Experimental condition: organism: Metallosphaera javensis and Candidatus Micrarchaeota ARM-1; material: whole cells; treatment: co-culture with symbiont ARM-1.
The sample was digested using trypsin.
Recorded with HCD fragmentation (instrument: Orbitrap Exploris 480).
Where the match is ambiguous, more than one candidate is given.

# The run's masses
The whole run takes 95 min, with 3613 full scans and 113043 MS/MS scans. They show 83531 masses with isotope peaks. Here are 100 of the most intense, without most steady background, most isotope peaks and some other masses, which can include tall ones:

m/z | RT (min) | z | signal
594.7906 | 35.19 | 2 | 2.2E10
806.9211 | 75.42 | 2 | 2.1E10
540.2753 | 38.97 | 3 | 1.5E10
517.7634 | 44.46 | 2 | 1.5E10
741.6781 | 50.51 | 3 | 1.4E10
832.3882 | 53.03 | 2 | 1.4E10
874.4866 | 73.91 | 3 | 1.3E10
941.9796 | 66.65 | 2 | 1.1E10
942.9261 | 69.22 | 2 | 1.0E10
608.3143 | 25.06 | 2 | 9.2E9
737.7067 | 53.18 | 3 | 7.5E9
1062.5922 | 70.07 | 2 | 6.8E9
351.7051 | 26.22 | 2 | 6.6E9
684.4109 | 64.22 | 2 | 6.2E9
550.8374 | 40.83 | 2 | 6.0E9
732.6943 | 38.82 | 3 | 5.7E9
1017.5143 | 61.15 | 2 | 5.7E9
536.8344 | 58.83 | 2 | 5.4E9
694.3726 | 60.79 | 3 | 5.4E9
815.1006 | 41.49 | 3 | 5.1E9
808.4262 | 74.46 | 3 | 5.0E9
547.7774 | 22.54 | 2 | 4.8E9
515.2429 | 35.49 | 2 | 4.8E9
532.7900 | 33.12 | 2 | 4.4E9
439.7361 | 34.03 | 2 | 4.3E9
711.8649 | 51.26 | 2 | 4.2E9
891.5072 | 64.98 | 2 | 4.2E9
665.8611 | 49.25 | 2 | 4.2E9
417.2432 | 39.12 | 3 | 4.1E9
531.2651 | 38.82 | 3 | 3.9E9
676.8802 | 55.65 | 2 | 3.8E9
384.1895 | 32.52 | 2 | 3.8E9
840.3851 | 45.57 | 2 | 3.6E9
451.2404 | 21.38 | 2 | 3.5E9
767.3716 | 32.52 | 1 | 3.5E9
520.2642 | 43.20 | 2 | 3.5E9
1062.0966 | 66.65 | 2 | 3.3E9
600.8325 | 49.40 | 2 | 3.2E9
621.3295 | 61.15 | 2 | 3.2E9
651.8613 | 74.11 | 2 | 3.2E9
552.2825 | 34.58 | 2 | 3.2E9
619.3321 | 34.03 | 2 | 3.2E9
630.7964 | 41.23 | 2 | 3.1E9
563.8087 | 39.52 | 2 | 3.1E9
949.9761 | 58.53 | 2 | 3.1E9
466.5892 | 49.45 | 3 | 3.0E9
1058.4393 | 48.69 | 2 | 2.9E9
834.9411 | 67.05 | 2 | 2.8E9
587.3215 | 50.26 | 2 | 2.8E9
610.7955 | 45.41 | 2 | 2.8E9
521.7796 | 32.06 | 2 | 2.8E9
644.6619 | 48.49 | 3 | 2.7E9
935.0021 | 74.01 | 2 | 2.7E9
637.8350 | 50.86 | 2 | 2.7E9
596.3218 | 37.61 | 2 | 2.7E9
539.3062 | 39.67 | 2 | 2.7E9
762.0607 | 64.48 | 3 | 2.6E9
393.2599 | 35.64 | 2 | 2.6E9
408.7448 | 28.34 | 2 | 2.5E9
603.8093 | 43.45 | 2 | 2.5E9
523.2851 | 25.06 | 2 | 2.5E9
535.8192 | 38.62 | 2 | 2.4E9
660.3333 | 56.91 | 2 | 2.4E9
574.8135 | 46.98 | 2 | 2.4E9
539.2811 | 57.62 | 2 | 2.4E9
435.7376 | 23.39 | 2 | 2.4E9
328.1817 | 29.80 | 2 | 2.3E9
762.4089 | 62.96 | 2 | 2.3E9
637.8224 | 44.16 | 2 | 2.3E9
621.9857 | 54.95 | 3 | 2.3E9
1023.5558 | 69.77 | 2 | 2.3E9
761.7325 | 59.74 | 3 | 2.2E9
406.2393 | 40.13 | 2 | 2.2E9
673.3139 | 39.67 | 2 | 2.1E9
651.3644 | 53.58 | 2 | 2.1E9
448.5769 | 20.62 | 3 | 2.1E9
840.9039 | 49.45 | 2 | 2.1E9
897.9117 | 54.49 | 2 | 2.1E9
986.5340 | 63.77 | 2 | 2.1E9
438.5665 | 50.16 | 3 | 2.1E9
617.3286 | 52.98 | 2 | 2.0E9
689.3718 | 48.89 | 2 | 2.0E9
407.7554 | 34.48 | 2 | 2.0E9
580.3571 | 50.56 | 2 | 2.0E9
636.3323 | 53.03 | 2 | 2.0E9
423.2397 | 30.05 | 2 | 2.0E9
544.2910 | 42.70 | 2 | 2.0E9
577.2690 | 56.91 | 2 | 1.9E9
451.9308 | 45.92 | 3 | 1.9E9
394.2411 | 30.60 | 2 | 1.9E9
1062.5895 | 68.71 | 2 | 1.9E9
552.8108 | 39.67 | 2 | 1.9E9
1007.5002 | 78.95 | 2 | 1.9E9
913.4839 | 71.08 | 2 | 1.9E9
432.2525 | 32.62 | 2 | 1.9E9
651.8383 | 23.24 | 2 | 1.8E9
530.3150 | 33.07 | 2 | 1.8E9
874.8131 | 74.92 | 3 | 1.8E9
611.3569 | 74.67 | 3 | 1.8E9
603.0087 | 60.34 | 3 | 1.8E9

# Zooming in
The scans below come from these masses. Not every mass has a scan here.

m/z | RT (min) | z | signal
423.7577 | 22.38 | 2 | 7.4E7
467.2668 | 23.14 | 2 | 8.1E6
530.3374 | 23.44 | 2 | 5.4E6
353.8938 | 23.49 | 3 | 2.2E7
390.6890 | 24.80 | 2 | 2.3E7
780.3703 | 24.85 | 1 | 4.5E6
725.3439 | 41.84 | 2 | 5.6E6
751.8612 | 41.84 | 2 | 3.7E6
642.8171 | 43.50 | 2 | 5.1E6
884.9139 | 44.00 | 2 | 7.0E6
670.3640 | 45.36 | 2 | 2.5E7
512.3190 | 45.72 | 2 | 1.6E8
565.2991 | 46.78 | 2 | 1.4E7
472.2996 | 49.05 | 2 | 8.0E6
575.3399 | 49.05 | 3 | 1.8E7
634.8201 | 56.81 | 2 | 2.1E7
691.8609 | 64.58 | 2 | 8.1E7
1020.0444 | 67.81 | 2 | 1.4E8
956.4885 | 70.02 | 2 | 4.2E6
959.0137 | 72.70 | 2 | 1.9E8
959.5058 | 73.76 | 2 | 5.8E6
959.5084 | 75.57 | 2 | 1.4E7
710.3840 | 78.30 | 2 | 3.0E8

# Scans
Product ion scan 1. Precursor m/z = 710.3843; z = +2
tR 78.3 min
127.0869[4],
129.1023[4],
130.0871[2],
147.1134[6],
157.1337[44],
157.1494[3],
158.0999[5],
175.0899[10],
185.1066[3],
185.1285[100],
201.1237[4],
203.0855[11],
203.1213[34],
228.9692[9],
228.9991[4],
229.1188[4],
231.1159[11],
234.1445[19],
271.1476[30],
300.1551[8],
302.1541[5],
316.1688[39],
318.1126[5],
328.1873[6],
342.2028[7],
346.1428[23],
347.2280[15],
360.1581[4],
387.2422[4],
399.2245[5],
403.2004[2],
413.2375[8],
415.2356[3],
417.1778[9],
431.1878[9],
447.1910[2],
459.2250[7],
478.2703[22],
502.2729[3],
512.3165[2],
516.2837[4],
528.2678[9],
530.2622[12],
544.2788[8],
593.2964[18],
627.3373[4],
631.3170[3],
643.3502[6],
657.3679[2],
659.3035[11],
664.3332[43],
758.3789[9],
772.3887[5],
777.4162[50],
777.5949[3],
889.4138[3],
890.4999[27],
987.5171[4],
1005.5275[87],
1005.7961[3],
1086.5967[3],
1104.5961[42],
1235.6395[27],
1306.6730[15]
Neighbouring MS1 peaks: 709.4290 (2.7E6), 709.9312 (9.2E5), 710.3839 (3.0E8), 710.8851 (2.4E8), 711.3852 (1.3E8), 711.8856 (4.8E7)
Top candidate: not identified

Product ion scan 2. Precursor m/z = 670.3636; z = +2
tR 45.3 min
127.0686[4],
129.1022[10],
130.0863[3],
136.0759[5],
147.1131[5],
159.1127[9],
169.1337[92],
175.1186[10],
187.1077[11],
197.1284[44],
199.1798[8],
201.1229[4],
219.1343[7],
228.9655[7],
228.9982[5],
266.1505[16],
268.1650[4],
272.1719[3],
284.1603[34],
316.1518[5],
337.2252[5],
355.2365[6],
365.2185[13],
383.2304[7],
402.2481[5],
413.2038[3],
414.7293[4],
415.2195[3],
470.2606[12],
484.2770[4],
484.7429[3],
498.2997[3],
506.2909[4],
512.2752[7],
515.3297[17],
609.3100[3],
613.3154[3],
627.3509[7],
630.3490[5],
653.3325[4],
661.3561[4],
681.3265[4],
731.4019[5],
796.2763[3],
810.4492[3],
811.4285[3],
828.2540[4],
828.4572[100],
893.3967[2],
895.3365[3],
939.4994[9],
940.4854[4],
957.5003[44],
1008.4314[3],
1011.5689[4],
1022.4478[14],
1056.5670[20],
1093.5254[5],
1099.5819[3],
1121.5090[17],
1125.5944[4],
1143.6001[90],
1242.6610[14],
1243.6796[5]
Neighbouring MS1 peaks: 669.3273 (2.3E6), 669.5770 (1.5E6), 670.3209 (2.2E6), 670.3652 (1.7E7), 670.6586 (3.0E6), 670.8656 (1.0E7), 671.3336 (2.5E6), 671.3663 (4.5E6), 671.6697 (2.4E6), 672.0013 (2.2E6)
Top candidate: PVSVEPTDIINR
Certainty: 0.99
Ions assigned:
127.0686[4] none,
129.1022[10] none,
130.0863[3] none,
136.0759[5] none,
147.1131[5] none,
159.1127[9] VS-CO internal,
169.1337[92] a2,
175.1186[10] y1,
187.1077[11] VS internal,
197.1284[44] b2,
199.1798[8] none,
201.1229[4] none,
219.1343[7] none,
228.9655[7] none,
228.9982[5] none,
266.1505[16] b3-H2O,
268.1650[4] none,
272.1719[3] none,
284.1603[34] b3,
316.1518[5] SVE internal,
337.2252[5] none,
355.2365[6] a4,
365.2185[13] b4-H2O,
383.2304[7] b4,
402.2481[5] y3,
413.2038[3] SVEP internal,
414.7293[4] y7++,
415.2195[3] VSVE internal,
470.2606[12] none,
484.2770[4] a5,
484.7429[3] none,
498.2997[3] y4-NH3,
506.2909[4] none,
512.2752[7] b5,
515.3297[17] y4,
609.3100[3] none,
613.3154[3] none,
627.3509[7] none,
630.3490[5] none,
653.3325[4] none,
661.3561[4] precursor-H2O++,
681.3265[4] none,
731.4019[5] y6,
796.2763[3] none,
810.4492[3] y7-H2O,
811.4285[3] y7-NH3,
828.2540[4] none,
828.4572[100] y7,
893.3967[2] none,
895.3365[3] none,
939.4994[9] none,
940.4854[4] none,
957.5003[44] y8,
1008.4314[3] none,
1011.5689[4] none,
1022.4478[14] none,
1056.5670[20] y9,
1093.5254[5] none,
1099.5819[3] none,
1121.5090[17] none,
1125.5944[4] y10-H2O,
1143.6001[90] y10,
1242.6610[14] y11,
1243.6796[5] none

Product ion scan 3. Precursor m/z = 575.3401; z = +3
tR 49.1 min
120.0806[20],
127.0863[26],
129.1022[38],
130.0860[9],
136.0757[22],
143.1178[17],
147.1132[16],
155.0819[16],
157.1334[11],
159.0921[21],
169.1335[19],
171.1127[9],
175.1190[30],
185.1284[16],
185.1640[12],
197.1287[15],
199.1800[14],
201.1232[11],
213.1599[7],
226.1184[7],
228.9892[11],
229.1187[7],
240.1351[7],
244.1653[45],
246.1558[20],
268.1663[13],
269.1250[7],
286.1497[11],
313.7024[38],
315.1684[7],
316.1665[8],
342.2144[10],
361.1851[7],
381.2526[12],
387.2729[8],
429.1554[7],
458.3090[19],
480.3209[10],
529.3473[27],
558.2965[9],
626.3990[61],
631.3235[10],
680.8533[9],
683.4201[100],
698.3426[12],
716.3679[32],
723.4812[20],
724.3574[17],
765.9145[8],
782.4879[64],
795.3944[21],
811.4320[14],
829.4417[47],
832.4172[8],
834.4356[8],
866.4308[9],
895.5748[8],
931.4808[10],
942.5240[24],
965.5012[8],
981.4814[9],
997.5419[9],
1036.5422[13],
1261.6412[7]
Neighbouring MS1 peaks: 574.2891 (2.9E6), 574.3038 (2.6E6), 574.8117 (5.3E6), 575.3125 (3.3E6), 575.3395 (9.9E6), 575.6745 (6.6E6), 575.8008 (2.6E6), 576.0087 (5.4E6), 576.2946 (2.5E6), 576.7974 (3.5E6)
Top candidate: SKGVGEASLIVGPAAIVR
Certainty: 0.99
Ions assigned:
120.0806[20] none,
127.0863[26] GP-CO internal,
129.1022[38] none,
130.0860[9] none,
136.0757[22] none,
143.1178[17] none,
147.1132[16] none,
155.0819[16] GP internal,
157.1334[11] AI-CO internal,
159.0921[21] none,
169.1335[19] none,
171.1127[9] none,
175.1190[30] y1,
185.1284[16] AI internal,
185.1640[12] IV-CO internal,
197.1287[15] none,
199.1800[14] none,
201.1232[11] SL internal,
213.1599[7] IV internal,
226.1184[7] GPA internal,
228.9892[11] none,
229.1187[7] none,
240.1351[7] PAA internal,
244.1653[45] none,
246.1558[20] none,
268.1663[13] none,
269.1250[7] none,
286.1497[11] none,
313.7024[38] y6++,
315.1684[7] b7++,
316.1665[8] none,
342.2144[10] y7++,
361.1851[7] none,
381.2526[12] none,
387.2729[8] y3,
429.1554[7] none,
458.3090[19] y4,
480.3209[10] none,
529.3473[27] y5,
558.2965[9] none,
626.3990[61] y6,
631.3235[10] none,
680.8533[9] none,
683.4201[100] y7,
698.3426[12] b8-H2O,
716.3679[32] none,
723.4812[20] none,
724.3574[17] none,
765.9145[8] none,
782.4879[64] y8,
795.3944[21] none,
811.4320[14] b9-H2O,
829.4417[47] b9,
832.4172[8] none,
834.4356[8] none,
866.4308[9] none,
895.5748[8] y9,
931.4808[10] none,
942.5240[24] b10,
965.5012[8] none,
981.4814[9] none,
997.5419[9] none,
1036.5422[13] none,
1261.6412[7] none

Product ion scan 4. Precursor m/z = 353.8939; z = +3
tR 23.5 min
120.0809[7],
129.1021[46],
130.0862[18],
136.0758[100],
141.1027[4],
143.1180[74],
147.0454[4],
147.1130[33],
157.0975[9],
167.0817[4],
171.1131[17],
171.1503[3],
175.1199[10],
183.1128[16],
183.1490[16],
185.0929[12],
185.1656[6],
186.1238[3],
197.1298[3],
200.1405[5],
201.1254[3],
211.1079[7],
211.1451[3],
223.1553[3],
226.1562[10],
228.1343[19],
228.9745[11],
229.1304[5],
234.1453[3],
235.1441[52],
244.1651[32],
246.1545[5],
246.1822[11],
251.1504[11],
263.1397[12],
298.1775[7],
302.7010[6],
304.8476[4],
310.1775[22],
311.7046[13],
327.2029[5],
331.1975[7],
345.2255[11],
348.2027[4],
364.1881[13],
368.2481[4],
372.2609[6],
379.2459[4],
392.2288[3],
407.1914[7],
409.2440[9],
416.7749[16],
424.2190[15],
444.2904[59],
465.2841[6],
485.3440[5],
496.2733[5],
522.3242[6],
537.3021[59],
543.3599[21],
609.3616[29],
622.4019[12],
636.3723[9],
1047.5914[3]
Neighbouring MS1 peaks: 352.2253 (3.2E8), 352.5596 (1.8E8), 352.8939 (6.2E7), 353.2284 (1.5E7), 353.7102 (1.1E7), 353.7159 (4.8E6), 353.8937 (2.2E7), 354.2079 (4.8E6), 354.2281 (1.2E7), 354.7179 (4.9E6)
Top candidate: LNPLHLKPK
Certainty: 0.99
Ions assigned:
120.0809[7] none,
129.1021[46] y1-H2O,
130.0862[18] y1-NH3,
136.0758[100] none,
141.1027[4] none,
143.1180[74] none,
147.0454[4] none,
147.1130[33] y1,
157.0975[9] none,
167.0817[4] none,
171.1131[17] none,
171.1503[3] none,
175.1199[10] none,
183.1128[16] none,
183.1490[16] none,
185.0929[12] none,
185.1656[6] none,
186.1238[3] none,
197.1298[3] none,
200.1405[5] a2,
201.1254[3] none,
211.1079[7] b2-NH3,
211.1451[3] none,
223.1553[3] none,
226.1562[10] y2-H2O,
228.1343[19] b2,
228.9745[11] none,
229.1304[5] none,
234.1453[3] none,
235.1441[52] none,
244.1651[32] y2,
246.1545[5] none,
246.1822[11] none,
251.1504[11] none,
263.1397[12] none,
298.1775[7] none,
302.7010[6] none,
304.8476[4] none,
310.1775[22] none,
311.7046[13] y5++,
327.2029[5] none,
331.1975[7] none,
345.2255[11] none,
348.2027[4] none,
364.1881[13] none,
368.2481[4] y6++,
372.2609[6] y3,
379.2459[4] none,
392.2288[3] none,
407.1914[7] none,
409.2440[9] none,
416.7749[16] y7++,
424.2190[15] none,
444.2904[59] none,
465.2841[6] y8-NH3++,
485.3440[5] y4,
496.2733[5] none,
522.3242[6] none,
537.3021[59] none,
543.3599[21] none,
609.3616[29] none,
622.4019[12] y5,
636.3723[9] none,
1047.5914[3] none

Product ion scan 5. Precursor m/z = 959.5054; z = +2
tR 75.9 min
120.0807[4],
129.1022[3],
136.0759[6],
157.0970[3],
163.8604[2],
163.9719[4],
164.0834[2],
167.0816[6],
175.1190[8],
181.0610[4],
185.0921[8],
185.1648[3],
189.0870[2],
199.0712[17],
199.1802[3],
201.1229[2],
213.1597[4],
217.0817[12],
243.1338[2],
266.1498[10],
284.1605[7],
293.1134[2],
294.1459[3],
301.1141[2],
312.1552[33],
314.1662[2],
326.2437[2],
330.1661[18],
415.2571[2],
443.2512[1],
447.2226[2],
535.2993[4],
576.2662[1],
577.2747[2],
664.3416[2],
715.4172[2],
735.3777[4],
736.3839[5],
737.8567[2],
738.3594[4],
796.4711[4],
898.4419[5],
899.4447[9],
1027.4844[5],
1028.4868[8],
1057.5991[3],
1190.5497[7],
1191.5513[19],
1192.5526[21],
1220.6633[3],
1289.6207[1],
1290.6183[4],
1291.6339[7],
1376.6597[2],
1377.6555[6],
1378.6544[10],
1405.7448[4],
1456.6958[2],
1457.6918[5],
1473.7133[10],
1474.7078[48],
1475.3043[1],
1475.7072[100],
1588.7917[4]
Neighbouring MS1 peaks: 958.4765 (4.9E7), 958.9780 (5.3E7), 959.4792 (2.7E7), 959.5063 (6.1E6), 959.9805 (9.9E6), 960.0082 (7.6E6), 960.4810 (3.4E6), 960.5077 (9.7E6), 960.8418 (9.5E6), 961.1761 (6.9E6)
Top candidate: LN(+0.98)NAVNAYTQIAEILNR
Certainty: 0.35
Not ruled out: LNN(+0.98)AVNAYTQIAEILNR (0.25); anything else (0.40)
The site of the modification is ambiguous.
Ions assigned (top candidate):
120.0807[4] none,
129.1022[3] none,
136.0759[6] Y immonium,
157.0970[3] none,
163.8604[2] none,
163.9719[4] none,
164.0834[2] none,
167.0816[6] none,
175.1190[8] y1,
181.0610[4] none,
185.0921[8] none,
185.1648[3] none,
189.0870[2] none,
199.0712[17] none,
199.1802[3] none,
201.1229[2] a2,
213.1597[4] none,
217.0817[12] none,
243.1338[2] none,
266.1498[10] none,
284.1605[7] none,
293.1134[2] none,
294.1459[3] none,
301.1141[2] none,
312.1552[33] none,
314.1662[2] none,
326.2437[2] none,
330.1661[18] none,
415.2571[2] none,
443.2512[1] none,
447.2226[2] none,
535.2993[4] none,
576.2662[1] none,
577.2747[2] none,
664.3416[2] none,
715.4172[2] none,
735.3777[4] none,
736.3839[5] none,
737.8567[2] none,
738.3594[4] none,
796.4711[4] none,
898.4419[5] none,
899.4447[9] none,
1027.4844[5] none,
1028.4868[8] none,
1057.5991[3] y9,
1190.5497[7] none,
1191.5513[19] none,
1192.5526[21] none,
1220.6633[3] y10,
1289.6207[1] none,
1290.6183[4] none,
1291.6339[7] none,
1376.6597[2] none,
1377.6555[6] none,
1378.6544[10] none,
1405.7448[4] y12,
1456.6958[2] none,
1457.6918[5] none,
1473.7133[10] none,
1474.7078[48] none,
1475.3043[1] none,
1475.7072[100] none,
1588.7917[4] none

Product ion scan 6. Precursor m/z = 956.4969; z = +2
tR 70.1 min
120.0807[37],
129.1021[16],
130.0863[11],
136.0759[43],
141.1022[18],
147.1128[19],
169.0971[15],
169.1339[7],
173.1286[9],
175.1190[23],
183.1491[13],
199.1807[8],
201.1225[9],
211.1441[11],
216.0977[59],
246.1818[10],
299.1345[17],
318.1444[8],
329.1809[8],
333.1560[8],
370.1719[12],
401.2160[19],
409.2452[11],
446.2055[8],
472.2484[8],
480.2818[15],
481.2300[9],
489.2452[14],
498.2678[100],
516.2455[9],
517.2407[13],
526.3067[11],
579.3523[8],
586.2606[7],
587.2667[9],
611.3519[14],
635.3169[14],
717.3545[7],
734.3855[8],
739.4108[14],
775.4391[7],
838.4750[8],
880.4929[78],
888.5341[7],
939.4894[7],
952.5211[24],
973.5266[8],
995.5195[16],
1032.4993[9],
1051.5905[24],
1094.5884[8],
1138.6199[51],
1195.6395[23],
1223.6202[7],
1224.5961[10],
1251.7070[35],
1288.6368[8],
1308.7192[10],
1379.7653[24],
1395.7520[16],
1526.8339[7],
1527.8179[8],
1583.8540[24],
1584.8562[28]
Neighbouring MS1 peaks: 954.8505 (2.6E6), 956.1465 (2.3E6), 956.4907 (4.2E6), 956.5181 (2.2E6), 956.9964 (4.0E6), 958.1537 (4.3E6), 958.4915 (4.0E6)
Top candidate: APSNFSITVDPGFVAYVK
Certainty: 0.99
Ions assigned:
120.0807[37] F immonium,
129.1021[16] y1-H2O,
130.0863[11] y1-NH3,
136.0759[43] Y immonium,
141.1022[18] a2,
147.1128[19] y1,
169.0971[15] b2,
169.1339[7] none,
173.1286[9] SI-CO internal,
175.1190[23] none,
183.1491[13] none,
199.1807[8] none,
201.1225[9] SI internal,
211.1441[11] none,
216.0977[59] none,
246.1818[10] y2,
299.1345[17] PSN internal,
318.1444[8] none,
329.1809[8] none,
333.1560[8] none,
370.1719[12] b4,
401.2160[19] PGFV internal,
409.2452[11] y3,
446.2055[8] PSNF internal,
472.2484[8] none,
480.2818[15] y4,
481.2300[9] none,
489.2452[14] a5,
498.2678[100] y9++,
516.2455[9] none,
517.2407[13] b5,
526.3067[11] none,
579.3523[8] y5,
586.2606[7] b6-H2O,
587.2667[9] none,
611.3519[14] none,
635.3169[14] PGFVAY internal,
717.3545[7] b7,
734.3855[8] none,
739.4108[14] none,
775.4391[7] none,
838.4750[8] none,
880.4929[78] y8,
888.5341[7] none,
939.4894[7] none,
952.5211[24] none,
973.5266[8] none,
995.5195[16] y9,
1032.4993[9] b10,
1051.5905[24] none,
1094.5884[8] y10,
1138.6199[51] none,
1195.6395[23] y11,
1223.6202[7] none,
1224.5961[10] none,
1251.7070[35] none,
1288.6368[8] none,
1308.7192[10] y12,
1379.7653[24] none,
1395.7520[16] y13,
1526.8339[7] none,
1527.8179[8] none,
1583.8540[24] none,
1584.8562[28] none

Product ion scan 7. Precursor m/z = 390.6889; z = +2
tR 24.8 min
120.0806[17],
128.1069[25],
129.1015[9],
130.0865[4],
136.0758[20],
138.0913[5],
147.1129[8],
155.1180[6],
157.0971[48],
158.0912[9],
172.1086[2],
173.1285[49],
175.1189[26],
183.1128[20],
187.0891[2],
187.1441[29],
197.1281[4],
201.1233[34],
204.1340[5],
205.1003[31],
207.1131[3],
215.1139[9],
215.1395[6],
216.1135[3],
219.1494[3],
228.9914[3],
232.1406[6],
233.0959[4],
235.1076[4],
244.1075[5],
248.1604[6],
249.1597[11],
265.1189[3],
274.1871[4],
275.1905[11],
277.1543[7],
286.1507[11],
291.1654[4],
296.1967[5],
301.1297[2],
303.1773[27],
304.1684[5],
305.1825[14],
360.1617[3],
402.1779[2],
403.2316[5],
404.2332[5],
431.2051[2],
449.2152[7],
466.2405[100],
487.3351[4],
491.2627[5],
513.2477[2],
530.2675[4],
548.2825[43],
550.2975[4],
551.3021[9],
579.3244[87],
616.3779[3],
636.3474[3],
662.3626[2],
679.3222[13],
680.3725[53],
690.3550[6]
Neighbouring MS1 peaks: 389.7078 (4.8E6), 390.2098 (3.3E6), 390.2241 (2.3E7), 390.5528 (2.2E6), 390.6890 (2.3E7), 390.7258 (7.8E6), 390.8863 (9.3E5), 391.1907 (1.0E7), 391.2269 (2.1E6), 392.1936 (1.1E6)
Top candidate: TMGWGTK
Certainty: 0.95
Ions assigned:
120.0806[17] none,
128.1069[25] none,
129.1015[9] y1-H2O,
130.0865[4] y1-NH3,
136.0758[20] none,
138.0913[5] none,
147.1129[8] y1,
155.1180[6] none,
157.0971[48] none,
158.0912[9] none,
172.1086[2] none,
173.1285[49] none,
175.1189[26] none,
183.1128[20] none,
187.0891[2] none,
187.1441[29] none,
197.1281[4] none,
201.1233[34] none,
204.1340[5] none,
205.1003[31] a2,
207.1131[3] none,
215.1139[9] none,
215.1395[6] none,
216.1135[3] none,
219.1494[3] none,
228.9914[3] none,
232.1406[6] none,
233.0959[4] b2,
235.1076[4] none,
244.1075[5] none,
248.1604[6] y2,
249.1597[11] none,
265.1189[3] none,
274.1871[4] none,
275.1905[11] none,
277.1543[7] none,
286.1507[11] none,
291.1654[4] none,
296.1967[5] none,
301.1297[2] none,
303.1773[27] none,
304.1684[5] none,
305.1825[14] y3,
360.1617[3] none,
402.1779[2] none,
403.2316[5] none,
404.2332[5] none,
431.2051[2] none,
449.2152[7] none,
466.2405[100] none,
487.3351[4] none,
491.2627[5] y4,
513.2477[2] none,
530.2675[4] y5-H2O,
548.2825[43] y5,
550.2975[4] none,
551.3021[9] none,
579.3244[87] none,
616.3779[3] none,
636.3474[3] none,
662.3626[2] none,
679.3222[13] y6,
680.3725[53] none,
690.3550[6] none

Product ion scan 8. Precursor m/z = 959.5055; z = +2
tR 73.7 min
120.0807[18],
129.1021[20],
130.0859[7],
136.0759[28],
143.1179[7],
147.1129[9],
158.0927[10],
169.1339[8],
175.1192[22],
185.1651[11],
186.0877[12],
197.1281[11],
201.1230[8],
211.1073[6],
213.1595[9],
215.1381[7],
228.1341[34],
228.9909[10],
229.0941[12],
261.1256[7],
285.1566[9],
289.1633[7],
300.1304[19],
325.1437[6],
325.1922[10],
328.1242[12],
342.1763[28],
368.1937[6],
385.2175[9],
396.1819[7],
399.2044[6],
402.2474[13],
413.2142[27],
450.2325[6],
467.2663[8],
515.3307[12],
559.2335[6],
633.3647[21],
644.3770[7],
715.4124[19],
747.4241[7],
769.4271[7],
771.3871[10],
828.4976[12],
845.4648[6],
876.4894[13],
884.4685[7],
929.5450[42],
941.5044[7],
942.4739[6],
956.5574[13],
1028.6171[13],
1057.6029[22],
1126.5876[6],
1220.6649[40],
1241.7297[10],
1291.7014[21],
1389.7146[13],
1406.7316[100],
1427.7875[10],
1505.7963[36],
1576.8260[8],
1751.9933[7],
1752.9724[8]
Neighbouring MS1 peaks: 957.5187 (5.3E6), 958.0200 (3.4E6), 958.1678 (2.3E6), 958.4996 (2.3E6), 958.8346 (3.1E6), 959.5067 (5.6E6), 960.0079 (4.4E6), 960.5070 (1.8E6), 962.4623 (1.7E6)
Top candidate: LNNAVN(+0.98)AYTQIAEILNR
Certainty: 0.99
Ions assigned:
120.0807[18] none,
129.1021[20] none,
130.0859[7] none,
136.0759[28] Y immonium,
143.1179[7] none,
147.1129[9] none,
158.0927[10] y1-NH3,
169.1339[8] none,
175.1192[22] y1,
185.1651[11] none,
186.0877[12] NA internal,
197.1281[11] none,
201.1230[8] none,
211.1073[6] b2-NH3,
213.1595[9] none,
215.1381[7] none,
228.1341[34] b2,
228.9909[10] none,
229.0941[12] NN internal,
261.1256[7] none,
285.1566[9] NAV internal,
289.1633[7] y2,
300.1304[19] NNA internal,
325.1437[6] none,
325.1922[10] none,
328.1242[12] none,
342.1763[28] b3,
368.1937[6] none,
385.2175[9] y3-NH3,
396.1819[7] none,
399.2044[6] none,
402.2474[13] y3,
413.2142[27] b4,
450.2325[6] none,
467.2663[8] none,
515.3307[12] y4,
559.2335[6] none,
633.3647[21] none,
644.3770[7] y5,
715.4124[19] y6,
747.4241[7] none,
769.4271[7] none,
771.3871[10] none,
828.4976[12] y7,
845.4648[6] none,
876.4894[13] none,
884.4685[7] none,
929.5450[42] none,
941.5044[7] none,
942.4739[6] none,
956.5574[13] y8,
1028.6171[13] none,
1057.6029[22] y9,
1126.5876[6] none,
1220.6649[40] y10,
1241.7297[10] none,
1291.7014[21] y11,
1389.7146[13] y12-NH3,
1406.7316[100] y12,
1427.7875[10] none,
1505.7963[36] y13,
1576.8260[8] y14,
1751.9933[7] none,
1752.9724[8] none

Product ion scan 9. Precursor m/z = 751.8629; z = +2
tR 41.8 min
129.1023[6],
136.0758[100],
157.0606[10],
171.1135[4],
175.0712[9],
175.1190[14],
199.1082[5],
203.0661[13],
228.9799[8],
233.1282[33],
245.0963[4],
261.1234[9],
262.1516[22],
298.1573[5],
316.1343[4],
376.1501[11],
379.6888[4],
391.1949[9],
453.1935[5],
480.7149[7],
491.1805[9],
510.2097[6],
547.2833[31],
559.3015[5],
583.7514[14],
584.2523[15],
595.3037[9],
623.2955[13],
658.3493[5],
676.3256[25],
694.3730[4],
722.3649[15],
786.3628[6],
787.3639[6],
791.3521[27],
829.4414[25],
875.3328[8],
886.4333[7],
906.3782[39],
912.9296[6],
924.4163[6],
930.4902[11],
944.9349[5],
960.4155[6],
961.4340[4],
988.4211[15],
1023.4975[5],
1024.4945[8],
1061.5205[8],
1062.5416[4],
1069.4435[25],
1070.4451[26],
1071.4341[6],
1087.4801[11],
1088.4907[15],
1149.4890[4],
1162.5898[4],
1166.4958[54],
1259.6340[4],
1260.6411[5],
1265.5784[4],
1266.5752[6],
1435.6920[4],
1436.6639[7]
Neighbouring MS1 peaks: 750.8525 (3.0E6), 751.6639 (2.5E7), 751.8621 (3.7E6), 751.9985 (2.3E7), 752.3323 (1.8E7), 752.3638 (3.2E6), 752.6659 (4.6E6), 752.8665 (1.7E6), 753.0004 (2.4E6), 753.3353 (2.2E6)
Top candidate: ENPTMTPVELSER
Certainty: 0.90
Ions assigned:
129.1023[6] none,
136.0758[100] none,
157.0606[10] none,
171.1135[4] none,
175.0712[9] none,
175.1190[14] y1,
199.1082[5] none,
203.0661[13] none,
228.9799[8] none,
233.1282[33] none,
245.0963[4] none,
261.1234[9] none,
262.1516[22] none,
298.1573[5] none,
316.1343[4] none,
376.1501[11] none,
379.6888[4] none,
391.1949[9] y3,
453.1935[5] none,
480.7149[7] none,
491.1805[9] none,
510.2097[6] none,
547.2833[31] none,
559.3015[5] none,
583.7514[14] none,
584.2523[15] none,
595.3037[9] none,
623.2955[13] none,
658.3493[5] none,
676.3256[25] none,
694.3730[4] none,
722.3649[15] none,
786.3628[6] none,
787.3639[6] none,
791.3521[27] none,
829.4414[25] y7,
875.3328[8] none,
886.4333[7] none,
906.3782[39] none,
912.9296[6] none,
924.4163[6] none,
930.4902[11] y8,
944.9349[5] none,
960.4155[6] none,
961.4340[4] none,
988.4211[15] none,
1023.4975[5] none,
1024.4945[8] none,
1061.5205[8] y9,
1062.5416[4] none,
1069.4435[25] none,
1070.4451[26] none,
1071.4341[6] none,
1087.4801[11] none,
1088.4907[15] none,
1149.4890[4] none,
1162.5898[4] y10,
1166.4958[54] none,
1259.6340[4] y11,
1260.6411[5] y11 13C,
1265.5784[4] none,
1266.5752[6] none,
1435.6920[4] none,
1436.6639[7] none

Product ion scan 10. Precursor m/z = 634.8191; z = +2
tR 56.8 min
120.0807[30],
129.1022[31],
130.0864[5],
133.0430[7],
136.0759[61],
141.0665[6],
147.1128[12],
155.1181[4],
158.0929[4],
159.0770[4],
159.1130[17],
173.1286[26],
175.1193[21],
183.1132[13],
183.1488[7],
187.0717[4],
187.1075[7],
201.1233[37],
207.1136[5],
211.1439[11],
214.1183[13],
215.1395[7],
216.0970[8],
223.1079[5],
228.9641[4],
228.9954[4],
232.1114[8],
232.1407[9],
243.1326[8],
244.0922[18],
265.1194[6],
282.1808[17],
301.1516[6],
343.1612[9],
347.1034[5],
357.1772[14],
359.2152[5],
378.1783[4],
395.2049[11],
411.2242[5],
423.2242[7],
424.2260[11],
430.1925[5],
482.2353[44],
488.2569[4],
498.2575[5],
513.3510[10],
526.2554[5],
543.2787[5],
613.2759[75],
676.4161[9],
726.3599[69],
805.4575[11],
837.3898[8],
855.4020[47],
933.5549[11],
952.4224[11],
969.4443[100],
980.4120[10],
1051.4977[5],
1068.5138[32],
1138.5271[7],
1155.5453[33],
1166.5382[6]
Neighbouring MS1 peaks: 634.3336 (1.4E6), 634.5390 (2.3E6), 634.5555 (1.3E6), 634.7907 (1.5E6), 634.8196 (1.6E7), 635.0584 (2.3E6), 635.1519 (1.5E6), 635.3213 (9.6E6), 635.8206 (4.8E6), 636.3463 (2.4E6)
Top candidate: LSVNELMSYGR
Certainty: 0.99
Ions assigned:
120.0807[30] none,
129.1022[31] none,
130.0864[5] none,
133.0430[7] none,
136.0759[61] Y immonium,
141.0665[6] none,
147.1128[12] none,
155.1181[4] none,
158.0929[4] y1-NH3,
159.0770[4] none,
159.1130[17] SV-CO internal,
173.1286[26] a2,
175.1193[21] y1,
183.1132[13] b2-H2O,
183.1488[7] none,
187.0717[4] none,
187.1075[7] SV internal,
201.1233[37] b2,
207.1136[5] none,
211.1439[11] none,
214.1183[13] VN internal,
215.1395[7] EL-CO internal,
216.0970[8] NE-CO internal,
223.1079[5] none,
228.9641[4] none,
228.9954[4] none,
232.1114[8] none,
232.1407[9] y2,
243.1326[8] EL internal,
244.0922[18] NE internal,
265.1194[6] none,
282.1808[17] b3-H2O,
301.1516[6] SVN internal,
343.1612[9] VNE internal,
347.1034[5] none,
357.1772[14] NEL internal,
359.2152[5] none,
378.1783[4] y3-NH3,
395.2049[11] y3,
411.2242[5] none,
423.2242[7] none,
424.2260[11] none,
430.1925[5] SVNE internal,
482.2353[44] y4,
488.2569[4] none,
498.2575[5] none,
513.3510[10] none,
526.2554[5] b5-NH3,
543.2787[5] b5,
613.2759[75] y5,
676.4161[9] none,
726.3599[69] y6,
805.4575[11] none,
837.3898[8] y7-H2O,
855.4020[47] y7,
933.5549[11] none,
952.4224[11] y8-NH3,
969.4443[100] y8,
980.4120[10] none,
1051.4977[5] none,
1068.5138[32] y9,
1138.5271[7] y10-NH3,
1155.5453[33] y10,
1166.5382[6] none

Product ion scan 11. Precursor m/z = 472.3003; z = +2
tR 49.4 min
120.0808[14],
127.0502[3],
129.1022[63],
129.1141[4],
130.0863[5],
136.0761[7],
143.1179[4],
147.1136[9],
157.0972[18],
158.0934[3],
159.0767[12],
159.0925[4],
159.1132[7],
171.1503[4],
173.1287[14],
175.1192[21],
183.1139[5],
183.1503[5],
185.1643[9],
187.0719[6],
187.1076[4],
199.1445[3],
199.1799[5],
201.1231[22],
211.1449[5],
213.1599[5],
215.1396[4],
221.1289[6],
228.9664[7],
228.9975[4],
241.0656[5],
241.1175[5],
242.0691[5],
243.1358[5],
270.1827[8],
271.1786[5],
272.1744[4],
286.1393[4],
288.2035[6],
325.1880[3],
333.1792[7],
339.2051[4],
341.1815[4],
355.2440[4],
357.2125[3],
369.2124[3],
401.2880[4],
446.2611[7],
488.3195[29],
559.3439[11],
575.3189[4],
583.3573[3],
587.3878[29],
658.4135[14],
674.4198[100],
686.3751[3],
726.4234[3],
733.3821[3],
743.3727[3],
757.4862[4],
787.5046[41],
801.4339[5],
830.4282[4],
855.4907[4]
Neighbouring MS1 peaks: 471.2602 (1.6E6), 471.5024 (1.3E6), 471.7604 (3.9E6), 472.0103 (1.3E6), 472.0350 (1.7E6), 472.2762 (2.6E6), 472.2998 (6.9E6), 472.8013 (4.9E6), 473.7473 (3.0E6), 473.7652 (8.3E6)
Top candidate: GVISVSLIR
Certainty: 0.99
Ions assigned:
120.0808[14] none,
127.0502[3] none,
129.1022[63] a2,
129.1141[4] R immonium,
130.0863[5] none,
136.0761[7] none,
143.1179[4] none,
147.1136[9] none,
157.0972[18] b2,
158.0934[3] y1-NH3,
159.0767[12] none,
159.0925[4] none,
159.1132[7] SV-CO internal,
171.1503[4] none,
173.1287[14] IS-CO internal,
175.1192[21] y1,
183.1139[5] IS-H2O internal,
183.1503[5] none,
185.1643[9] VI-CO internal,
187.0719[6] none,
187.1076[4] SV internal,
199.1445[3] none,
199.1799[5] none,
201.1231[22] IS internal,
211.1449[5] none,
213.1599[5] VI internal,
215.1396[4] none,
221.1289[6] none,
228.9664[7] none,
228.9975[4] none,
241.0656[5] none,
241.1175[5] none,
242.0691[5] none,
243.1358[5] none,
270.1827[8] b3,
271.1786[5] y2-NH3,
272.1744[4] none,
286.1393[4] none,
288.2035[6] y2,
325.1880[3] none,
333.1792[7] none,
339.2051[4] b4-H2O,
341.1815[4] none,
355.2440[4] none,
357.2125[3] b4,
369.2124[3] none,
401.2880[4] y3,
446.2611[7] none,
488.3195[29] y4,
559.3439[11] none,
575.3189[4] none,
583.3573[3] none,
587.3878[29] y5,
658.4135[14] none,
674.4198[100] y6,
686.3751[3] none,
726.4234[3] none,
733.3821[3] none,
743.3727[3] none,
757.4862[4] none,
787.5046[41] y7,
801.4339[5] none,
830.4282[4] none,
855.4907[4] none

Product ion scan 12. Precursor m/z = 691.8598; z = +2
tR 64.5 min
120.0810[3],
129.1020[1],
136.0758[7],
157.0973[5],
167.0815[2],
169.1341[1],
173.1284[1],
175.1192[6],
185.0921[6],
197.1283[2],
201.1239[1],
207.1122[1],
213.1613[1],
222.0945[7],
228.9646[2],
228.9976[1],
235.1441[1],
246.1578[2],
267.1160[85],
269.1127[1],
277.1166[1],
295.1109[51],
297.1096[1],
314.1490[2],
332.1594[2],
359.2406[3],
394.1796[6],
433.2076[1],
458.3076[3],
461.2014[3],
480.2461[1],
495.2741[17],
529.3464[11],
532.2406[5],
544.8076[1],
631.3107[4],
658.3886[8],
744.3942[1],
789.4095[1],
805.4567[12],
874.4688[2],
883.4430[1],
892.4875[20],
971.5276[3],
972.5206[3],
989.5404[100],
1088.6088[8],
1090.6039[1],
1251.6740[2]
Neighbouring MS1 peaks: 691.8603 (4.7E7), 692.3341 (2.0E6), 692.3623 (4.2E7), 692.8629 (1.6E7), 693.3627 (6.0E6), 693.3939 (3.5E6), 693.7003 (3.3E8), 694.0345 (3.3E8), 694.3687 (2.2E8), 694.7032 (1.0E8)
Top candidate: MYVPSFEAVIAR
Certainty: 0.99
Ions assigned:
120.0810[3] F immonium,
129.1020[1] none,
136.0758[7] Y immonium,
157.0973[5] PS-CO internal,
167.0815[2] PS-H2O internal,
169.1341[1] VP-CO internal,
173.1284[1] none,
175.1192[6] y1,
185.0921[6] PS internal,
197.1283[2] VP internal,
201.1239[1] none,
207.1122[1] none,
213.1613[1] VI internal,
222.0945[7] none,
228.9646[2] none,
228.9976[1] none,
235.1441[1] none,
246.1578[2] y2,
267.1160[85] a2,
269.1127[1] none,
277.1166[1] FE internal,
295.1109[51] b2,
297.1096[1] none,
314.1490[2] PSF-H2O internal,
332.1594[2] PSF internal,
359.2406[3] y3,
394.1796[6] b3,
433.2076[1] none,
458.3076[3] y4,
461.2014[3] PSFE internal,
480.2461[1] none,
495.2741[17] y9++,
529.3464[11] y5,
532.2406[5] PSFEA internal,
544.8076[1] y10++,
631.3107[4] PSFEAV internal,
658.3886[8] y6,
744.3942[1] none,
789.4095[1] none,
805.4567[12] y7,
874.4688[2] none,
883.4430[1] none,
892.4875[20] y8,
971.5276[3] y9-H2O,
972.5206[3] y9-NH3,
989.5404[100] y9,
1088.6088[8] y10,
1090.6039[1] none,
1251.6740[2] y11

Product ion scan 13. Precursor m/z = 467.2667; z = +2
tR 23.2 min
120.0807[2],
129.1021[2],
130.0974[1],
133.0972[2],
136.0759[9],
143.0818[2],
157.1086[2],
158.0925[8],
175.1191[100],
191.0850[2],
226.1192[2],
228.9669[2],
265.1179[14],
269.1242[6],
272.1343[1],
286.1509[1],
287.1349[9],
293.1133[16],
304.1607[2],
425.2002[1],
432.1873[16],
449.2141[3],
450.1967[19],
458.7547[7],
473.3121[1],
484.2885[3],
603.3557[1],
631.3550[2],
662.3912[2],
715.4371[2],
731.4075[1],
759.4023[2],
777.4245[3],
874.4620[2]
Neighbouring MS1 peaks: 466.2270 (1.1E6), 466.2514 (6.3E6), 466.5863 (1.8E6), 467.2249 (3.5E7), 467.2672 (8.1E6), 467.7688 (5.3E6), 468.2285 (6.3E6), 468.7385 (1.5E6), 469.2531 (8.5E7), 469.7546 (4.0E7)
Top candidate: RDIVFQR
Certainty: 0.98
Ions assigned:
120.0807[2] F immonium,
129.1021[2] none,
130.0974[1] none,
133.0972[2] none,
136.0759[9] none,
143.0818[2] none,
157.1086[2] y1-H2O,
158.0925[8] y1-NH3,
175.1191[100] y1,
191.0850[2] none,
226.1192[2] none,
228.9669[2] none,
265.1179[14] none,
269.1242[6] none,
272.1343[1] b2,
286.1509[1] y2-NH3,
287.1349[9] none,
293.1133[16] none,
304.1607[2] none,
425.2002[1] none,
432.1873[16] none,
449.2141[3] none,
450.1967[19] none,
458.7547[7] precursor-NH3++,
473.3121[1] none,
484.2885[3] b4,
603.3557[1] a5,
631.3550[2] b5,
662.3912[2] y5,
715.4371[2] none,
731.4075[1] none,
759.4023[2] b6,
777.4245[3] y6,
874.4620[2] none

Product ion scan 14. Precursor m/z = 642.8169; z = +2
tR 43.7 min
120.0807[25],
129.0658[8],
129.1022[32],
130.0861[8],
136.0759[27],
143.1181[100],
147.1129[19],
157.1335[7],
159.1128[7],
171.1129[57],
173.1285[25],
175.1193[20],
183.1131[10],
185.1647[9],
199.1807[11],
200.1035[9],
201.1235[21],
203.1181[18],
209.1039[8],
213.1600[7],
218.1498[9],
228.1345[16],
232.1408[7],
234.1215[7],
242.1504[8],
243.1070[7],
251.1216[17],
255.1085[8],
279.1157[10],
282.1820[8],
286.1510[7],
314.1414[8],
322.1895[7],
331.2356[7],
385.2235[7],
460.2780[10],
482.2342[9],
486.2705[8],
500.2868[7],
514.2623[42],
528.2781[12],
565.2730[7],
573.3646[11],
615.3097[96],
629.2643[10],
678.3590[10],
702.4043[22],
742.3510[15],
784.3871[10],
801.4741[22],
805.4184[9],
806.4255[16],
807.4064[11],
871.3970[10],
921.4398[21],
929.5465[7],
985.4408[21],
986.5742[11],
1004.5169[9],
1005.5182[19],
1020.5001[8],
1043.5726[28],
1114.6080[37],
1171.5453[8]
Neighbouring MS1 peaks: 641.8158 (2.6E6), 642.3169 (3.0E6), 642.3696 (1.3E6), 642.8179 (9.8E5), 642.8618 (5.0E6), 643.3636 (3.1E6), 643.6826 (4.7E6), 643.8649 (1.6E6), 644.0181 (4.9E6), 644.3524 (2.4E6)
Relative to scan 10, this peptide measures about 16.00 Da heavier. Recurring here: that scan's b2, y1, y2 and y4. Moved by the same mass: scan 10's y5 to 629.2643, y6 to 742.3510, y7 to 871.3970, y8 to 985.4408, y10 to 1171.5453.
Top candidate: LSVNELM(+15.99)SYGR
Certainty: 0.99
Ions assigned:
120.0807[25] none,
129.0658[8] none,
129.1022[32] none,
130.0861[8] none,
136.0759[27] Y immonium,
143.1181[100] none,
147.1129[19] none,
157.1335[7] none,
159.1128[7] none,
171.1129[57] none,
173.1285[25] a2,
175.1193[20] y1,
183.1131[10] b2-H2O,
185.1647[9] none,
199.1807[11] none,
200.1035[9] none,
201.1235[21] b2,
203.1181[18] none,
209.1039[8] none,
213.1600[7] none,
218.1498[9] none,
228.1345[16] none,
232.1408[7] y2,
234.1215[7] none,
242.1504[8] none,
243.1070[7] none,
251.1216[17] none,
255.1085[8] none,
279.1157[10] none,
282.1820[8] b3-H2O,
286.1510[7] none,
314.1414[8] none,
322.1895[7] none,
331.2356[7] none,
385.2235[7] none,
460.2780[10] none,
482.2342[9] y4,
486.2705[8] none,
500.2868[7] none,
514.2623[42] none,
528.2781[12] none,
565.2730[7] y5-CH4SO,
573.3646[11] none,
615.3097[96] none,
629.2643[10] y5,
678.3590[10] y6-CH4SO,
702.4043[22] none,
742.3510[15] y6,
784.3871[10] none,
801.4741[22] none,
805.4184[9] none,
806.4255[16] none,
807.4064[11] none,
871.3970[10] y7,
921.4398[21] y8-CH4SO,
929.5465[7] none,
985.4408[21] y8,
986.5742[11] none,
1004.5169[9] none,
1005.5182[19] none,
1020.5001[8] none,
1043.5726[28] none,
1114.6080[37] none,
1171.5453[8] y10
Another precursor seems to contribute: AVAGGGAVEIEIAK (2+, m/z 642.86): y1 at 147.1129, b2 at 171.1129, y2 at 218.1498, b3 at 242.1504, y3 at 331.2356, y4 at 460.2780, y5 at 573.3646, y6 at 702.4043, y7 at 801.4741, y11 at 1043.5726, y12 at 1114.6080

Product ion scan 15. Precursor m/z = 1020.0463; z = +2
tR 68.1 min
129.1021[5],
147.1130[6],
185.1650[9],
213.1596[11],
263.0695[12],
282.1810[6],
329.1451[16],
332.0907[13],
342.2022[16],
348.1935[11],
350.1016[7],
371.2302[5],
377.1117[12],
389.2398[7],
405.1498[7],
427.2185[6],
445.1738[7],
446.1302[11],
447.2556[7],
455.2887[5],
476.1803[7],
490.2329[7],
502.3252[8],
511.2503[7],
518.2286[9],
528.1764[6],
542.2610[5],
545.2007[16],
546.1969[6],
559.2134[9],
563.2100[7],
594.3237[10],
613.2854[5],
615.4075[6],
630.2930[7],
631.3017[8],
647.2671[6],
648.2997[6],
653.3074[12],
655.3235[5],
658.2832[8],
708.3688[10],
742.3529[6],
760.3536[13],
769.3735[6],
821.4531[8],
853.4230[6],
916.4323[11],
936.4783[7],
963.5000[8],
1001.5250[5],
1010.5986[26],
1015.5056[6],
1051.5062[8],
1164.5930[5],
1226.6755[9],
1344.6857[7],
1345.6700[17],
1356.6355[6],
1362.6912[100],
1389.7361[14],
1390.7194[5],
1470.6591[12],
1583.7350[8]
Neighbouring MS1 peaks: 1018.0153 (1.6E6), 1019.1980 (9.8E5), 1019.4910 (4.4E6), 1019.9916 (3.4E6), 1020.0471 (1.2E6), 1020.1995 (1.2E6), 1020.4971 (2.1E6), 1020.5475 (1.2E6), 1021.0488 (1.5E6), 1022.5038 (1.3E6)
Top candidate: LPAGPDVYTDPNLIIVEGR
Certainty: 0.90
Ions assigned:
129.1021[5] none,
147.1130[6] none,
185.1650[9] none,
213.1596[11] none,
263.0695[12] none,
282.1810[6] b3,
329.1451[16] none,
332.0907[13] none,
342.2022[16] none,
348.1935[11] none,
350.1016[7] none,
371.2302[5] none,
377.1117[12] none,
389.2398[7] none,
405.1498[7] none,
427.2185[6] none,
445.1738[7] none,
446.1302[11] none,
447.2556[7] none,
455.2887[5] none,
476.1803[7] none,
490.2329[7] none,
502.3252[8] none,
511.2503[7] none,
518.2286[9] none,
528.1764[6] none,
542.2610[5] none,
545.2007[16] none,
546.1969[6] none,
559.2134[9] none,
563.2100[7] none,
594.3237[10] none,
613.2854[5] none,
615.4075[6] none,
630.2930[7] none,
631.3017[8] none,
647.2671[6] none,
648.2997[6] none,
653.3074[12] none,
655.3235[5] none,
658.2832[8] none,
708.3688[10] none,
742.3529[6] none,
760.3536[13] none,
769.3735[6] none,
821.4531[8] none,
853.4230[6] none,
916.4323[11] none,
936.4783[7] none,
963.5000[8] y18++,
1001.5250[5] none,
1010.5986[26] y9,
1015.5056[6] none,
1051.5062[8] none,
1164.5930[5] none,
1226.6755[9] y11,
1344.6857[7] none,
1345.6700[17] none,
1356.6355[6] none,
1362.6912[100] none,
1389.7361[14] y12,
1390.7194[5] none,
1470.6591[12] none,
1583.7350[8] none

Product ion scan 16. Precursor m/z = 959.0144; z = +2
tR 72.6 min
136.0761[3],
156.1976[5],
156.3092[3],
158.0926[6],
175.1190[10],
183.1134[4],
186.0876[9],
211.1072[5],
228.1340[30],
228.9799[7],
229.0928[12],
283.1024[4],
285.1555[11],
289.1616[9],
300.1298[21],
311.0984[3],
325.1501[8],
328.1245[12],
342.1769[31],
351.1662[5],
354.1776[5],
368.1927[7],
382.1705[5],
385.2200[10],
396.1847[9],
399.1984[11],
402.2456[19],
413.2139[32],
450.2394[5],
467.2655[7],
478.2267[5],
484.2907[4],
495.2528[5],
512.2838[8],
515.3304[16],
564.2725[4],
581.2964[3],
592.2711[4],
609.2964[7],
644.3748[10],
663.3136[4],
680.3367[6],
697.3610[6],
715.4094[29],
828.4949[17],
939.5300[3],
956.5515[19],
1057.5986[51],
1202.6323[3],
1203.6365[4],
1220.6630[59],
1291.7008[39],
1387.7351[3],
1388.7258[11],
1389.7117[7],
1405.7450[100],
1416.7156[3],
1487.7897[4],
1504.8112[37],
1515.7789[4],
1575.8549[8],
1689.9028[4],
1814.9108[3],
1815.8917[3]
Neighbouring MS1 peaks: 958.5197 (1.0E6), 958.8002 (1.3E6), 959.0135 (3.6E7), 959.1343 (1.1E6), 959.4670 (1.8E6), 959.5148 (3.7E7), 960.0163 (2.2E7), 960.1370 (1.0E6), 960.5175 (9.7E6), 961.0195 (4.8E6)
Relative to scan 8, this peptide measures about 0.98 Da lighter. Recurring here: that scan's y4, y5, y6, y7, y8, y9, y10 and y11. Moved by the same mass: scan 8's y12 to 1405.7450, y13 to 1504.8112, y14 to 1575.8549.
Top candidate: LNNAVNAYTQIAEILNR
Certainty: 0.99
Ions assigned:
136.0761[3] Y immonium,
156.1976[5] none,
156.3092[3] none,
158.0926[6] y1-NH3,
175.1190[10] y1,
183.1134[4] none,
186.0876[9] NA internal,
211.1072[5] b2-NH3,
228.1340[30] b2,
228.9799[7] none,
229.0928[12] NN internal,
283.1024[4] none,
285.1555[11] NAV internal,
289.1616[9] y2,
300.1298[21] NNA internal,
311.0984[3] none,
325.1501[8] b3-NH3,
328.1245[12] none,
342.1769[31] b3,
351.1662[5] none,
354.1776[5] none,
368.1927[7] none,
382.1705[5] none,
385.2200[10] y3-NH3,
396.1847[9] b4-NH3,
399.1984[11] NNAV internal,
402.2456[19] y3,
413.2139[32] b4,
450.2394[5] none,
467.2655[7] none,
478.2267[5] none,
484.2907[4] a5,
495.2528[5] b5-NH3,
512.2838[8] b5,
515.3304[16] y4,
564.2725[4] none,
581.2964[3] none,
592.2711[4] none,
609.2964[7] b6-NH3,
644.3748[10] y5,
663.3136[4] none,
680.3367[6] b7-NH3,
697.3610[6] b7,
715.4094[29] y6,
828.4949[17] y7,
939.5300[3] y8-NH3,
956.5515[19] y8,
1057.5986[51] y9,
1202.6323[3] none,
1203.6365[4] y10-NH3,
1220.6630[59] y10,
1291.7008[39] y11,
1387.7351[3] y12-H2O,
1388.7258[11] y12-NH3,
1389.7117[7] none,
1405.7450[100] y12,
1416.7156[3] none,
1487.7897[4] y13-NH3,
1504.8112[37] y13,
1515.7789[4] b14,
1575.8549[8] y14,
1689.9028[4] y15,
1814.9108[3] none,
1815.8917[3] none

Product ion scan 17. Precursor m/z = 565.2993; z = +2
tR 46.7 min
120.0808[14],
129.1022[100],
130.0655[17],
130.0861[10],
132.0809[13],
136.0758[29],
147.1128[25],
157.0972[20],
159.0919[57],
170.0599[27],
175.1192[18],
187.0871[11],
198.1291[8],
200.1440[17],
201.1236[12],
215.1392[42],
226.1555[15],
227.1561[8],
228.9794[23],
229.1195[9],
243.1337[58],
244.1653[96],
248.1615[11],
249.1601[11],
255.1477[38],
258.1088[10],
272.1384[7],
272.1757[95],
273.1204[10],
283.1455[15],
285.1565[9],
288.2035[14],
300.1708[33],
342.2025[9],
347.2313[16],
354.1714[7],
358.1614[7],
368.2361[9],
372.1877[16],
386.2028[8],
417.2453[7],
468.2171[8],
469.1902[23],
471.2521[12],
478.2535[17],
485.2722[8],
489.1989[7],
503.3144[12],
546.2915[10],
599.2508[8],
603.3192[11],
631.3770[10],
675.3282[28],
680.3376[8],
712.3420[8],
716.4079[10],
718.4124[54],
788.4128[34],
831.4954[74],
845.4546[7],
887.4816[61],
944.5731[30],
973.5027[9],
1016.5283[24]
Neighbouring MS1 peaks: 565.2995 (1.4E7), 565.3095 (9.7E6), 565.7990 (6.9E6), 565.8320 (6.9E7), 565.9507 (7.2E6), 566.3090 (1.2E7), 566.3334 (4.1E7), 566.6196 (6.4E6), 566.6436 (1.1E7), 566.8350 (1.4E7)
Top candidate: no peptide assigned

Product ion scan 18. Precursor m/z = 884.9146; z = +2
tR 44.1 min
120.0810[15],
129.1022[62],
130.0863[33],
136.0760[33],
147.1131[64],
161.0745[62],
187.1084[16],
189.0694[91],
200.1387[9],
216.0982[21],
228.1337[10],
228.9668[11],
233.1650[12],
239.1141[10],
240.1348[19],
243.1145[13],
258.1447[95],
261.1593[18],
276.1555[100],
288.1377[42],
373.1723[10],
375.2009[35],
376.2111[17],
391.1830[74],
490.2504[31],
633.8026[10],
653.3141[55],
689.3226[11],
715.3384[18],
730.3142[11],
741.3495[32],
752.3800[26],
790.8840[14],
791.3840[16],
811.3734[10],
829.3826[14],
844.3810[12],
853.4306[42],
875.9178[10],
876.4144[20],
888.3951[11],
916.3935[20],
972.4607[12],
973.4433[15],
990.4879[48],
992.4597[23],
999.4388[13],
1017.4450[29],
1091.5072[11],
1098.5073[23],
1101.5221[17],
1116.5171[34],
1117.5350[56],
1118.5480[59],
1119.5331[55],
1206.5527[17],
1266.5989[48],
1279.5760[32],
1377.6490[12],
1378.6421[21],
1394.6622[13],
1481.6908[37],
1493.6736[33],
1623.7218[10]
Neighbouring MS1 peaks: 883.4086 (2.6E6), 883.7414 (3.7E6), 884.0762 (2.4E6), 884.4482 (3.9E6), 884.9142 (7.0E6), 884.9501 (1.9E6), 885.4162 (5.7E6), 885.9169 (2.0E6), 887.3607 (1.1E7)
Top candidate: GMVSQFEHTVYVDEK
Certainty: 0.99
Ions assigned:
120.0810[15] F immonium,
129.1022[62] y1-H2O,
130.0863[33] y1-NH3,
136.0760[33] Y immonium,
147.1131[64] y1,
161.0745[62] a2,
187.1084[16] VS internal,
189.0694[91] b2,
200.1387[9] none,
216.0982[21] SQ internal,
228.1337[10] none,
228.9668[11] none,
233.1650[12] none,
239.1141[10] HT internal,
240.1348[19] none,
243.1145[13] none,
258.1447[95] y2-H2O,
261.1593[18] none,
276.1555[100] y2,
288.1377[42] b3,
373.1723[10] y3-H2O,
375.2009[35] none,
376.2111[17] none,
391.1830[74] y3,
490.2504[31] y4,
633.8026[10] y10++,
653.3141[55] y5,
689.3226[11] y11-NH3++,
715.3384[18] none,
730.3142[11] none,
741.3495[32] y12++,
752.3800[26] y6,
790.8840[14] y13++,
791.3840[16] y13++ 13C,
811.3734[10] none,
829.3826[14] none,
844.3810[12] none,
853.4306[42] y7,
875.9178[10] none,
876.4144[20] none,
888.3951[11] none,
916.3935[20] b8,
972.4607[12] none,
973.4433[15] none,
990.4879[48] y8,
992.4597[23] none,
999.4388[13] b9-H2O,
1017.4450[29] b9,
1091.5072[11] none,
1098.5073[23] b10-H2O,
1101.5221[17] y9-H2O,
1116.5171[34] b10,
1117.5350[56] none,
1118.5480[59] none,
1119.5331[55] y9,
1206.5527[17] none,
1266.5989[48] y10,
1279.5760[32] b11,
1377.6490[12] none,
1378.6421[21] b12,
1394.6622[13] y11,
1481.6908[37] y12,
1493.6736[33] b13,
1623.7218[10] none

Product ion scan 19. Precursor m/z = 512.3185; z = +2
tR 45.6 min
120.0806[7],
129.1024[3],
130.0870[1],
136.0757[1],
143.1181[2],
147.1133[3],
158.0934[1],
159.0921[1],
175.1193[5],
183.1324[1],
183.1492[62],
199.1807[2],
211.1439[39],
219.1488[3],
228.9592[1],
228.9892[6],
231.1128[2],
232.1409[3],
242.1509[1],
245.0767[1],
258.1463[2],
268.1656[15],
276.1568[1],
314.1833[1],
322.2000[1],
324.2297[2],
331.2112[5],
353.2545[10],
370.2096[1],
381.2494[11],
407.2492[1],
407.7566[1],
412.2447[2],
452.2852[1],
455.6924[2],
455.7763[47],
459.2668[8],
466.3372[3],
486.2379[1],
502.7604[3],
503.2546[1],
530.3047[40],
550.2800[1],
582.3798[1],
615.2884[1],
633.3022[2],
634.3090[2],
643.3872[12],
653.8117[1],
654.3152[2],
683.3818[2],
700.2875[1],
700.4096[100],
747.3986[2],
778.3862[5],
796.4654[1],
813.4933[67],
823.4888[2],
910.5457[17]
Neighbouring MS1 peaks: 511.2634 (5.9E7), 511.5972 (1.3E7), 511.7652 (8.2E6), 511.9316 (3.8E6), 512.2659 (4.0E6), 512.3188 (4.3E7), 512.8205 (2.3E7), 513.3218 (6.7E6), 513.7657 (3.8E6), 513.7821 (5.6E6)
Top candidate: LPLGIAQVGR
Certainty: 0.99
Ions assigned:
120.0806[7] none,
129.1024[3] none,
130.0870[1] none,
136.0757[1] none,
143.1181[2] none,
147.1133[3] none,
158.0934[1] y1-NH3,
159.0921[1] none,
175.1193[5] y1,
183.1324[1] none,
183.1492[62] a2,
199.1807[2] none,
211.1439[39] b2,
219.1488[3] none,
228.9592[1] none,
228.9892[6] none,
231.1128[2] none,
232.1409[3] y2,
242.1509[1] GIA internal,
245.0767[1] none,
258.1463[2] none,
268.1656[15] PLG internal,
276.1568[1] none,
314.1833[1] y3-NH3,
322.2000[1] y6++,
324.2297[2] b3,
331.2112[5] y3,
353.2545[10] a4,
370.2096[1] GIAQ internal,
381.2494[11] b4,
407.2492[1] y8++,
407.7566[1] none,
412.2447[2] none,
452.2852[1] PLGIA internal,
455.6924[2] none,
455.7763[47] y9++,
459.2668[8] y4,
466.3372[3] none,
486.2379[1] none,
502.7604[3] none,
503.2546[1] none,
530.3047[40] y5,
550.2800[1] none,
582.3798[1] none,
615.2884[1] none,
633.3022[2] none,
634.3090[2] none,
643.3872[12] y6,
653.8117[1] none,
654.3152[2] none,
683.3818[2] y7-NH3,
700.2875[1] none,
700.4096[100] y7,
747.3986[2] none,
778.3862[5] none,
796.4654[1] y8-NH3,
813.4933[67] y8,
823.4888[2] none,
910.5457[17] y9

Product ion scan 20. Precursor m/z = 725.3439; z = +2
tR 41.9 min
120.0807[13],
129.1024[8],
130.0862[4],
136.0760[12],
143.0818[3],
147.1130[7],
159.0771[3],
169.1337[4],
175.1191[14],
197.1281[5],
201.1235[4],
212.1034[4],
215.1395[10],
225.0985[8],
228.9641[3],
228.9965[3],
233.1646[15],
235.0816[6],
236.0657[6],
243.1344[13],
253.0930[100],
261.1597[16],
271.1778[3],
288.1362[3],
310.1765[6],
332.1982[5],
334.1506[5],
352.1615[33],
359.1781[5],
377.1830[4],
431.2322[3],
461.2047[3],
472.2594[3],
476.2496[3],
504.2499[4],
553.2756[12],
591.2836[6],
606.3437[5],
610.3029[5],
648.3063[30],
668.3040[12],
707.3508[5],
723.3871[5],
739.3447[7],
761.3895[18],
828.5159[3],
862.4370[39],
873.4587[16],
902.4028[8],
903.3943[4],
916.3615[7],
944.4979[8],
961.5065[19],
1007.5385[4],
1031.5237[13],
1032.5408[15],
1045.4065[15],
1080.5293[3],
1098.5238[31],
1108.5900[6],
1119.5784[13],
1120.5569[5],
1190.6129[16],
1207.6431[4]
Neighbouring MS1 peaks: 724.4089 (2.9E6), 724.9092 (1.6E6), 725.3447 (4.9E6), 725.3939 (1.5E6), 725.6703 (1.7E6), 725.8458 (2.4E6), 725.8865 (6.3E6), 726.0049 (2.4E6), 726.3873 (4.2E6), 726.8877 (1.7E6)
Top candidate: DHVPVYAN(+0.98)GWYK
Certainty: 0.99
Ions assigned:
120.0807[13] none,
129.1024[8] y1-H2O,
130.0862[4] y1-NH3,
136.0760[12] Y immonium,
143.0818[3] none,
147.1130[7] y1,
159.0771[3] none,
169.1337[4] none,
175.1191[14] none,
197.1281[5] none,
201.1235[4] none,
212.1034[4] none,
215.1395[10] none,
225.0985[8] a2,
228.9641[3] none,
228.9965[3] none,
233.1646[15] none,
235.0816[6] b2-H2O,
236.0657[6] none,
243.1344[13] none,
253.0930[100] b2,
261.1597[16] none,
271.1778[3] none,
288.1362[3] none,
310.1765[6] y2,
332.1982[5] none,
334.1506[5] b3-H2O,
352.1615[33] b3,
359.1781[5] none,
377.1830[4] none,
431.2322[3] PVYA internal,
461.2047[3] none,
472.2594[3] none,
476.2496[3] none,
504.2499[4] none,
553.2756[12] y4,
591.2836[6] none,
606.3437[5] none,
610.3029[5] none,
648.3063[30] none,
668.3040[12] y5,
707.3508[5] none,
723.3871[5] none,
739.3447[7] y6,
761.3895[18] none,
828.5159[3] none,
862.4370[39] none,
873.4587[16] none,
902.4028[8] y7,
903.3943[4] none,
916.3615[7] none,
944.4979[8] none,
961.5065[19] none,
1007.5385[4] none,
1031.5237[13] none,
1032.5408[15] none,
1045.4065[15] none,
1080.5293[3] none,
1098.5238[31] y9,
1108.5900[6] none,
1119.5784[13] none,
1120.5569[5] none,
1190.6129[16] none,
1207.6431[4] none

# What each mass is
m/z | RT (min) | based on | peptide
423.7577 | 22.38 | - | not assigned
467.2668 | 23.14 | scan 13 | RDIVFQR
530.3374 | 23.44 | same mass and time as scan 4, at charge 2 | LNPLHLKPK
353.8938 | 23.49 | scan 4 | LNPLHLKPK
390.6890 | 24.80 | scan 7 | TMGWGTK
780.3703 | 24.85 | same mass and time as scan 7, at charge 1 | TMGWGTK
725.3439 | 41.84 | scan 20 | DHVPVYAN(+0.98)GWYK
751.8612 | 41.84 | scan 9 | ENPTMTPVELSER
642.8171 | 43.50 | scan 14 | LSVNELM(+15.99)SYGR
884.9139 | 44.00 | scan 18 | GMVSQFEHTVYVDEK
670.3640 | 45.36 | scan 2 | PVSVEPTDIINR
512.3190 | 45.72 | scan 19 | LPLGIAQVGR
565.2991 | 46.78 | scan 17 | not assigned
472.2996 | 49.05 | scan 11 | GVISVSLIR
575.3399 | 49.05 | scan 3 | SKGVGEASLIVGPAAIVR
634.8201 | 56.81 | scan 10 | LSVNELMSYGR
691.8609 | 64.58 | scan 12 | MYVPSFEAVIAR
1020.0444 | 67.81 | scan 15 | LPAGPDVYTDPNLIIVEGR
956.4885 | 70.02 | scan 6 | APSNFSITVDPGFVAYVK
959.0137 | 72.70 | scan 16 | LNNAVNAYTQIAEILNR
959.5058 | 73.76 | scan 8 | LNNAVN(+0.98)AYTQIAEILNR
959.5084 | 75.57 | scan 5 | LN(+0.98)NAVNAYTQIAEILNR (only a guess)
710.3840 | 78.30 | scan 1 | not assigned